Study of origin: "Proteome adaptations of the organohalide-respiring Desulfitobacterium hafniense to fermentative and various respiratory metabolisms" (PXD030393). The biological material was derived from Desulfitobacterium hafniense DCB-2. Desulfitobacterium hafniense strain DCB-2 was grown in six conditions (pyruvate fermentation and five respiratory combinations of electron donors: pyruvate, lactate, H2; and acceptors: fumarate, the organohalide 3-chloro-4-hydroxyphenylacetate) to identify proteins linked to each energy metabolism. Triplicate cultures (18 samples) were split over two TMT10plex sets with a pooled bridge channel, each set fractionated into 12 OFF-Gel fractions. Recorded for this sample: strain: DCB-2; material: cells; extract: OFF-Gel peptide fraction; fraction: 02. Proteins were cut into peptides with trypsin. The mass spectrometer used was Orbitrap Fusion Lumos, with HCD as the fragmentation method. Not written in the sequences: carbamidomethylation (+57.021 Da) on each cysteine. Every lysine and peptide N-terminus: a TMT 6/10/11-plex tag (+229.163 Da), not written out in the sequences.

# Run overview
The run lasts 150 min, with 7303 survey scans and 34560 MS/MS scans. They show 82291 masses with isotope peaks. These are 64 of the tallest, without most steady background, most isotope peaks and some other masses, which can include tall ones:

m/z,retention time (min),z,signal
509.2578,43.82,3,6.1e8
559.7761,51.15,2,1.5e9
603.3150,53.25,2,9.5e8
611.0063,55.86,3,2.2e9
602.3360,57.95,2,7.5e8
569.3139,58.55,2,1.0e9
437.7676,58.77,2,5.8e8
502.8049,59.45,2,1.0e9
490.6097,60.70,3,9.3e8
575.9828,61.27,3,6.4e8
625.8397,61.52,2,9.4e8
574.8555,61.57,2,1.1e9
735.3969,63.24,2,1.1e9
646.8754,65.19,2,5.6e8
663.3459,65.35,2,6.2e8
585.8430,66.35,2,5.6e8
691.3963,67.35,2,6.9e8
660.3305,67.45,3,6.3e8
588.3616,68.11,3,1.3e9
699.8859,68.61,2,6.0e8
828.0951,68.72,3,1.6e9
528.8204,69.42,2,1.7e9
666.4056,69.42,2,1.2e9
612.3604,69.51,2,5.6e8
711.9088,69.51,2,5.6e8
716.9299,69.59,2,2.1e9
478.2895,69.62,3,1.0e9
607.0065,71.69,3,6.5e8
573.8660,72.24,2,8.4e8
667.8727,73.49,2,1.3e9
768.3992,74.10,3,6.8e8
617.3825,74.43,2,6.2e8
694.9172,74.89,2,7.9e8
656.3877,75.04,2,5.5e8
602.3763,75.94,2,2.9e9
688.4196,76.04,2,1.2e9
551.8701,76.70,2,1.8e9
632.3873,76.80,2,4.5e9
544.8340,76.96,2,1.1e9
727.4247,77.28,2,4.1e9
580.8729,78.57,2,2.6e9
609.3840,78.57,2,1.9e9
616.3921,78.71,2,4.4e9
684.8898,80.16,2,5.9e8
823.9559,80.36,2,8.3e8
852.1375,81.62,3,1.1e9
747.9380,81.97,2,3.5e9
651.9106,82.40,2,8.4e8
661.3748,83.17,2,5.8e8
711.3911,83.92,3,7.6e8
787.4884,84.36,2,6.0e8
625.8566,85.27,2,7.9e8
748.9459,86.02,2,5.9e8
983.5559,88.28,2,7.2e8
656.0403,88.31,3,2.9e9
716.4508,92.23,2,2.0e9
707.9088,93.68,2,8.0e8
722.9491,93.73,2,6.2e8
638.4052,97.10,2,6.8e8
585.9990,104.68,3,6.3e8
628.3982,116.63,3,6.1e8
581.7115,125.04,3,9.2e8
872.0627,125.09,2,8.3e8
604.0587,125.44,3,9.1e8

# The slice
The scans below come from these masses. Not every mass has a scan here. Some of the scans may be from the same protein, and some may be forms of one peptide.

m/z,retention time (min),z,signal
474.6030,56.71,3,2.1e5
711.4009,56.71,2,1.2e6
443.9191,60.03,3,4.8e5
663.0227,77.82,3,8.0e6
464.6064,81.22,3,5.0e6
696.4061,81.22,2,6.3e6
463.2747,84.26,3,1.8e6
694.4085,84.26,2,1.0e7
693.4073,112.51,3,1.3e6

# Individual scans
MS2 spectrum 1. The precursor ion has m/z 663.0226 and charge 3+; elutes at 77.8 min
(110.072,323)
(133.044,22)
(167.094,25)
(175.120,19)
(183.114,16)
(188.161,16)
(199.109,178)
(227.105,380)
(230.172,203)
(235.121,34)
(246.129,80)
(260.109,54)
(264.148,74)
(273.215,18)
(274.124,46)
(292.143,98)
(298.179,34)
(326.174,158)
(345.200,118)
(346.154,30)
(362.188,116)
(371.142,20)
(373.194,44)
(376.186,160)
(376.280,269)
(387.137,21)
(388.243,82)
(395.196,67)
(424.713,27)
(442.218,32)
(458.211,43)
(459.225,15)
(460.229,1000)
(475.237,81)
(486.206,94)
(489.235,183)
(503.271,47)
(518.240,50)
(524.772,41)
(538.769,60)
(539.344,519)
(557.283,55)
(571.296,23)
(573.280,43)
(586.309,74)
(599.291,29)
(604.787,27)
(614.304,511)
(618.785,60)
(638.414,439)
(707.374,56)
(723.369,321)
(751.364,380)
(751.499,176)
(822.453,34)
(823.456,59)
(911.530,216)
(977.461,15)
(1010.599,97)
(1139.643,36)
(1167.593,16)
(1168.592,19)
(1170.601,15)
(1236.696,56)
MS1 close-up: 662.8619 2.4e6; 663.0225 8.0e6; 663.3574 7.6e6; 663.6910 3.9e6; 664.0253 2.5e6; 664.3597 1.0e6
Rank 1: DDPGHPEVCIVYK
Probability correct: 99%
Alternative assignments: none close
Source protein: Tryptophan--tRNA ligase (Dhaf_3426, B8FPL2)
Labelled peaks: imm. H (110.07); imm. C(cam) (133.04); internal-PE-CO (199.11); internal-PE (227.11); intact tag (230.17); internal-HP (235.12); internal-CI-CO (246.13); internal-VC (260.11); internal-CI (274.12); internal-PGH (292.14); internal-PEV (326.17); b1 (345.20); internal-VCI (373.19); b5++ (376.19); y1 (376.28); b6++ (424.71); b2-H2O (442.22); b2 (460.23); internal-PEVC (486.21); b7++ (489.24); internal-PGHPE (518.24); b8++ (538.77); y2 (539.34); b3 (557.28); a4 (586.31); internal-PEVCI (599.29); b4 (614.30); b9++ (618.79); y3 (638.41); y10-NH3++ (707.37); a5 (723.37); b5 (751.36); y4 (751.50); y5 (911.53); b7 (977.46); y6 (1010.60); y7 (1139.64); y8 (1236.70)

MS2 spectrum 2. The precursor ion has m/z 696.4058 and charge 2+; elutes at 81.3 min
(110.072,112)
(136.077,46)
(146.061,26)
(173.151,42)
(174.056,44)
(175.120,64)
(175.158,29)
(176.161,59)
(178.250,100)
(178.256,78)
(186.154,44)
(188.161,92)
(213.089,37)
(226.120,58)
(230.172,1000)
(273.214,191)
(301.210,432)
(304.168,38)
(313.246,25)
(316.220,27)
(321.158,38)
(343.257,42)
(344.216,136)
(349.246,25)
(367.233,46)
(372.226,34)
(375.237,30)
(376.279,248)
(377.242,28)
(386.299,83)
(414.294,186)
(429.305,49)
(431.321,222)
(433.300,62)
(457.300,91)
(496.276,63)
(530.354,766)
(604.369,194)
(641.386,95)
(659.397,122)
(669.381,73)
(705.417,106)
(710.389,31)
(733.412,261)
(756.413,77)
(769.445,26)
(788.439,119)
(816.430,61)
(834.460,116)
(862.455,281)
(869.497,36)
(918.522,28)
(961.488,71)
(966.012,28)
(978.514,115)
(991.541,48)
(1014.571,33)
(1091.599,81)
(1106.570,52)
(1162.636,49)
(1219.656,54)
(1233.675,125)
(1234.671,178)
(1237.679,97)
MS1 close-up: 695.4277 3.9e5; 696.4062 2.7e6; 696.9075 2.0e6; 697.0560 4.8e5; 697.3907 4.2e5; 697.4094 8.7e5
Rank 1: ALW[+3.9949]EEPGK
Probability correct: 90%
Alternative assignments: none close
Source protein: Tryptophan--tRNA ligase (Dhaf_3426, B8FPL2)
Labelled peaks: intact tag (230.17); a1 (273.21); b1 (301.21); internal-LW[+3.9949] (304.17); y1 (376.28); a2 (386.30); b2 (414.29); y2 (433.30); y3 (530.35); b3 (604.37); y4-H2O (641.39); y4 (659.40); a4 (705.42); b4 (733.41); y5 (788.44); a5 (834.46); b5 (862.46); y6-NH3 (961.49); y6 (978.51); y7 (1091.60)

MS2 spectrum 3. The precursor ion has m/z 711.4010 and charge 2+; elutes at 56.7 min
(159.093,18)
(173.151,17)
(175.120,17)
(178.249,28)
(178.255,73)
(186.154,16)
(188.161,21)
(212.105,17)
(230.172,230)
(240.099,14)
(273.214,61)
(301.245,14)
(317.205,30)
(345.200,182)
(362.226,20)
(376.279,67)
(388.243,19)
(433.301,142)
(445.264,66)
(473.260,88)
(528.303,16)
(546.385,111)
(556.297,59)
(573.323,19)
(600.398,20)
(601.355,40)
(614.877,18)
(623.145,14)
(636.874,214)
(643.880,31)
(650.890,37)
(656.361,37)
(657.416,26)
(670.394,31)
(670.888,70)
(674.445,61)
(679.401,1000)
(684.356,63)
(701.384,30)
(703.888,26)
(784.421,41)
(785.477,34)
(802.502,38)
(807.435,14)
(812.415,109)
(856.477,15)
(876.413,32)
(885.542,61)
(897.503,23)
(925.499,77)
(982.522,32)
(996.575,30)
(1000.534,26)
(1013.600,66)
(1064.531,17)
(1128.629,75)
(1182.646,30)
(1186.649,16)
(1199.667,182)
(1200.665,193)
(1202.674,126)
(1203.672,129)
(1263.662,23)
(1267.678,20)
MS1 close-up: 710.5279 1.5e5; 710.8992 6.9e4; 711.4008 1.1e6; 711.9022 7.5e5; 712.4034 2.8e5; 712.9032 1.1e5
Rank 1: DQM[+15.9949]QQLGK
Probability correct: 99%
Alternative assignments: none close
Source protein: Tryptophan--tRNA ligase (Dhaf_3426, B8FPL2)
Labelled peaks: intact tag (230.17); a1 (317.21); b1 (345.20); y1 (376.28); y2 (433.30); a2 (445.26); b2 (473.26); y3 (546.39); b3-CH4SO (556.30); y4-NH3 (657.42); y4 (674.45); precursor-CH4SO++ (679.40); b4-CH4SO (684.36); y5-NH3 (785.48); y5 (802.50); b5-CH4SO (812.42); b5 (876.41); y6-CH4SO (885.54); b6-CH4SO (925.50); b7-CH4SO (982.52); y7-CH4SO (1013.60)

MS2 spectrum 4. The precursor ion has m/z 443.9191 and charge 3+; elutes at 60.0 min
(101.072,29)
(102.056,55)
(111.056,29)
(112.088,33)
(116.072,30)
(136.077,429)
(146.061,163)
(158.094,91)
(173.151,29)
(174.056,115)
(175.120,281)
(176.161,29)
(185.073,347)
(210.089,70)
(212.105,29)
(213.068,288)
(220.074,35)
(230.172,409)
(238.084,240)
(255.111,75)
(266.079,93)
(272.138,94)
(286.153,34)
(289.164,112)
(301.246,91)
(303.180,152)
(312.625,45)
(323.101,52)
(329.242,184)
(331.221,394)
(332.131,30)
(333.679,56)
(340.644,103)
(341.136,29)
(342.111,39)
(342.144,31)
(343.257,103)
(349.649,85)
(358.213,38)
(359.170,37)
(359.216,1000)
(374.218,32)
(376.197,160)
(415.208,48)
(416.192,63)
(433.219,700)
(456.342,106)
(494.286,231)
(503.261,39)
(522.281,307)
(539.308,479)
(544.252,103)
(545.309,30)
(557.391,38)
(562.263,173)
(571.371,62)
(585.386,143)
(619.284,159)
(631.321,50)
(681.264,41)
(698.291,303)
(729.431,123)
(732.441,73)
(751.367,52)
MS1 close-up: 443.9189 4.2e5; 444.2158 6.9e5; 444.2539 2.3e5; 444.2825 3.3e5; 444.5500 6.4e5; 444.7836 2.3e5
Rank 1: VLEQGAEQAR
Probability correct: 85%
Alternative assignments: none close
Source protein: Tryptophan--tRNA ligase (Dhaf_3426, B8FPL2)
Labelled peaks: imm. Q (101.07); imm. E (102.06); imm. R-NH3 (112.09); y1-NH3 (158.09); y1 (175.12); intact tag (230.17); a1 (301.25); b1 (329.24); y3 (374.22); y4 (503.26); b3 (571.37); y6 (631.32)

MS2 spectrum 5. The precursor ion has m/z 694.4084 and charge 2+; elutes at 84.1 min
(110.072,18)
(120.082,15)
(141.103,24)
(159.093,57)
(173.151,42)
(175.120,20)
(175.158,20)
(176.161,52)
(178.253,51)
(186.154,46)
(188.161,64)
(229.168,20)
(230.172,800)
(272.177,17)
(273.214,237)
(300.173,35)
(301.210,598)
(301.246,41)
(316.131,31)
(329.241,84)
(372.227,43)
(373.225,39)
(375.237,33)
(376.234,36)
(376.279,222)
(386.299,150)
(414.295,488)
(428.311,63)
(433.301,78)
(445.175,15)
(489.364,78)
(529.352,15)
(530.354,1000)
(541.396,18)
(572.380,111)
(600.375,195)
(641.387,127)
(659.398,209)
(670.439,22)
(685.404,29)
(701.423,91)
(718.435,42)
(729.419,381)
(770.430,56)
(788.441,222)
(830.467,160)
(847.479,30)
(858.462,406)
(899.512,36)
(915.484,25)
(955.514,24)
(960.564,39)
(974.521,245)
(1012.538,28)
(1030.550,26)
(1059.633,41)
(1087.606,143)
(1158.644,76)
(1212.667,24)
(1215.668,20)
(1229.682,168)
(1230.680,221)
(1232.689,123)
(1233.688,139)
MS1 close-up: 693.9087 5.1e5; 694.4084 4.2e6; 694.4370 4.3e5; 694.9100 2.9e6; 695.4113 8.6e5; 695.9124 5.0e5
Against scan 2, this peptide measures about 3.99 Da lighter. Shared peaks include that scan's b1, b2, y1, y2, y3, y4 and y5. Shifted by that mass: scan 2's b3 to 600.38, b4 to 729.42, b5 to 858.46, y6 to 974.52, y7 to 1087.61.
Rank 1: ALWEEPGK
Probability correct: 99%
Alternative assignments: none close
Source protein: Tryptophan--tRNA ligase (Dhaf_3426, B8FPL2)
Labelled peaks: imm. W (159.09); intact tag (230.17); internal-LW-CO (272.18); a1 (273.21); internal-LW (300.17); b1 (301.21); internal-WE (316.13); y1 (376.28); a2 (386.30); b2 (414.30); y2 (433.30); internal-WEE (445.18); y3 (530.35); a3 (572.38); b3 (600.38); y4-H2O (641.39); y4 (659.40); precursor-H2O++ (685.40); a4 (701.42); b4 (729.42); y5-H2O (770.43); y5 (788.44); a5 (830.47); b5 (858.46); b6 (955.51); y6 (974.52); b7 (1012.54); y7 (1087.61)

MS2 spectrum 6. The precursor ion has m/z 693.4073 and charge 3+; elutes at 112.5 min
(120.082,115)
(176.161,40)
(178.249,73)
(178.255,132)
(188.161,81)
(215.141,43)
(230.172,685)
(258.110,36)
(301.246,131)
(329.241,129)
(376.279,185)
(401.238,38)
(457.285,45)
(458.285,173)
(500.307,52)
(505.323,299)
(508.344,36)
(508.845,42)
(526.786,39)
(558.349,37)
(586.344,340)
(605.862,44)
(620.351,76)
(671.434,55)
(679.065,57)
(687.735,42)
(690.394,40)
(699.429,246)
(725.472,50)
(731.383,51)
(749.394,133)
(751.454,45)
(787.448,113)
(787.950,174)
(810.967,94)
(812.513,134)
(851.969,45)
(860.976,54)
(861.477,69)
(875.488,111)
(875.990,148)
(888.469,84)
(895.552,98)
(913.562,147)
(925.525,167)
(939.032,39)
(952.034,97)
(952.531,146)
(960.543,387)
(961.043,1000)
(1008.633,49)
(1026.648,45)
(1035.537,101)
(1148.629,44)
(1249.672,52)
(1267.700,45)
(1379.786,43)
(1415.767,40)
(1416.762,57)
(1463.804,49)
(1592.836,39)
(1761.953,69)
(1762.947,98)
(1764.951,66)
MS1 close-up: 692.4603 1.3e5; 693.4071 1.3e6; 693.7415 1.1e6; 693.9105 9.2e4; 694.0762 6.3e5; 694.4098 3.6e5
Rank 1: VEQILTIFREDEK
Probability correct: 99%
Alternative assignments: none close
Source protein: Transcriptional regulator, Crp/Fnr family (Dhaf_0714, B8FVZ2)
Labelled peaks: imm. F (120.08); internal-LT (215.14); intact tag (230.17); internal-EQ (258.11); a1 (301.25); b1 (329.24); y1 (376.28); b2 (458.29); y2 (505.32); y6++ (526.79); a3 (558.35); b3 (586.34); y3 (620.35); a4 (671.43); precursor-NH3+++ (687.74); y9++ (690.39); b4 (699.43); y4-H2O (731.38); y4 (749.39); b11++ (787.45); b11++ 13C (787.95); y11++ (810.97); b5 (812.51); b12++ (851.97); y12++ (875.49); y12++ 13C (875.99); y5-NH3 (888.47); b6-H2O (895.55); b6 (913.56); b7-H2O (1008.63); b7 (1026.65); y6-NH3 (1035.54); y7-NH3 (1148.63); y8-NH3 (1249.67); y9 (1379.79)

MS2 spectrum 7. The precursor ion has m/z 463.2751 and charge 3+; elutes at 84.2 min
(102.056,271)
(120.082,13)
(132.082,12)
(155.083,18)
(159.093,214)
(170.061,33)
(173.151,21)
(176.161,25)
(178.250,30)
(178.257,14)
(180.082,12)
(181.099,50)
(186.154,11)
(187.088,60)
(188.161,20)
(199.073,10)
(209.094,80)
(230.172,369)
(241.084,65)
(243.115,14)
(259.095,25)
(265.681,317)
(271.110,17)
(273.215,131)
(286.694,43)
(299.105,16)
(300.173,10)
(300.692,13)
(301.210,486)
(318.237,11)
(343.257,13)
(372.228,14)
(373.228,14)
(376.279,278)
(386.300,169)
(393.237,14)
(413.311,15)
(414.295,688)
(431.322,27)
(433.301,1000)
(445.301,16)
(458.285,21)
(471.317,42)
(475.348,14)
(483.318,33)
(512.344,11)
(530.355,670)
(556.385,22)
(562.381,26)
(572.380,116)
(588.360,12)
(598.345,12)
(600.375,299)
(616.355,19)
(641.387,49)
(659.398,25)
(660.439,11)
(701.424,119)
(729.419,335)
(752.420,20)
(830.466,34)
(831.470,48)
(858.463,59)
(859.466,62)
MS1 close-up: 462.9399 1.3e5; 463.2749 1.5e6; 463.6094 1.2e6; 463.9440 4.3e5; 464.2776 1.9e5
The same neutral mass as scan 5, in a different charge state and at about the same time. Shared peaks include that scan's b2, b3, b4, b5, y1, y2, y3 and y4.
Rank 1: ALWEEPGK
Probability correct: 99%
Alternative assignments: none close
Source protein: Tryptophan--tRNA ligase (Dhaf_3426, B8FPL2)
Labelled peaks: imm. E (102.06); internal-PG (155.08); imm. W (159.09); intact tag (230.17); internal-EE-H2O (241.08); internal-EE (259.10); y3++ (265.68); a1 (273.22); internal-LW (300.17); b1 (301.21); y1 (376.28); a2 (386.30); b2 (414.30); y2 (433.30); y3-H2O (512.34); y3 (530.36); a3 (572.38); b3 (600.38); y4-H2O (641.39); y4 (659.40); a4 (701.42); b4 (729.42); a5 (830.47); b5 (858.46); b5 13C (859.47)

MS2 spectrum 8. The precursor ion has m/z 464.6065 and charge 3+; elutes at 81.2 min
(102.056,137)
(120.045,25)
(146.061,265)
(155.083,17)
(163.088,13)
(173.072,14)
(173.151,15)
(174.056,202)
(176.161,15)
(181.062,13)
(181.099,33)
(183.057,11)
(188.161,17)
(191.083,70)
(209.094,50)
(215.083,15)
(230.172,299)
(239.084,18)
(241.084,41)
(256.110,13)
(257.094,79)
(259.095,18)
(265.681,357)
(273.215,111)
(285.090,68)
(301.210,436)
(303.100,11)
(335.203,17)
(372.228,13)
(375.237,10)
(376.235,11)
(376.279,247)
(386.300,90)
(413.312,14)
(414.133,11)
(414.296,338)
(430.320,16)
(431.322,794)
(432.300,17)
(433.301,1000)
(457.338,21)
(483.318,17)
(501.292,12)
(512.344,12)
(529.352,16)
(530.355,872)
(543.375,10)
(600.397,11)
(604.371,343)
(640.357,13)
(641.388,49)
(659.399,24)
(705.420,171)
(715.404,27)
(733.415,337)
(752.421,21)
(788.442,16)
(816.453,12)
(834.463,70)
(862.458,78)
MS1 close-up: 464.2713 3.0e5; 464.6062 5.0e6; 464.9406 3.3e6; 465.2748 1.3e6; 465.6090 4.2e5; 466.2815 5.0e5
Same neutral mass as scan 2, at another charge and at about the same time. Recurring here: that scan's b3, b4, b5, y1, y2, y3, y4 and y5.
Rank 1: ALW[+3.9949]EEPGK
Probability correct: 90%
Alternative assignments: none close
Source protein: Tryptophan--tRNA ligase (Dhaf_3426, B8FPL2)
Labelled peaks: imm. E (102.06); internal-PG (155.08); intact tag (230.17); internal-EE-H2O (241.08); internal-EE (259.10); y3++ (265.68); a1 (273.22); b1 (301.21); y1 (376.28); a2 (386.30); b2 (414.30); y2 (433.30); y3-H2O (512.34); y3 (530.36); b3 (604.37); y4-H2O (641.39); y4 (659.40); a4 (705.42); b4-H2O (715.40); b4 (733.42); y5 (788.44); a5 (834.46); b5 (862.46)

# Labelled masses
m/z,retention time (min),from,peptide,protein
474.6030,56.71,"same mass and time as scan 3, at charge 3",DQM[+15.9949]QQLGK,Tryptophan--tRNA ligase (B8FPL2)
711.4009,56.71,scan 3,DQM[+15.9949]QQLGK,Tryptophan--tRNA ligase (B8FPL2)
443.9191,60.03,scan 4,VLEQGAEQAR,Tryptophan--tRNA ligase (B8FPL2)
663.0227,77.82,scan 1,DDPGHPEVCIVYK,Tryptophan--tRNA ligase (B8FPL2)
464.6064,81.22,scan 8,ALW[+3.9949]EEPGK,Tryptophan--tRNA ligase (B8FPL2)
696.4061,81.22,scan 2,ALW[+3.9949]EEPGK,Tryptophan--tRNA ligase (B8FPL2)
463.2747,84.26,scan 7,ALWEEPGK,Tryptophan--tRNA ligase (B8FPL2)
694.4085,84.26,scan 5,ALWEEPGK,Tryptophan--tRNA ligase (B8FPL2)
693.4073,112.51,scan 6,VEQILTIFREDEK,"Transcriptional regulator, Crp/Fnr family (B8FVZ2)"

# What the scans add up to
- Scans 1, 2, 3, 4, 5, 7 and 8: 4 peptides of Tryptophan--tRNA ligase (Dhaf_3426, B8FPL2). These scans cover residues 111-118, 231-243, 289-296 and 300-309 of its 326 residues.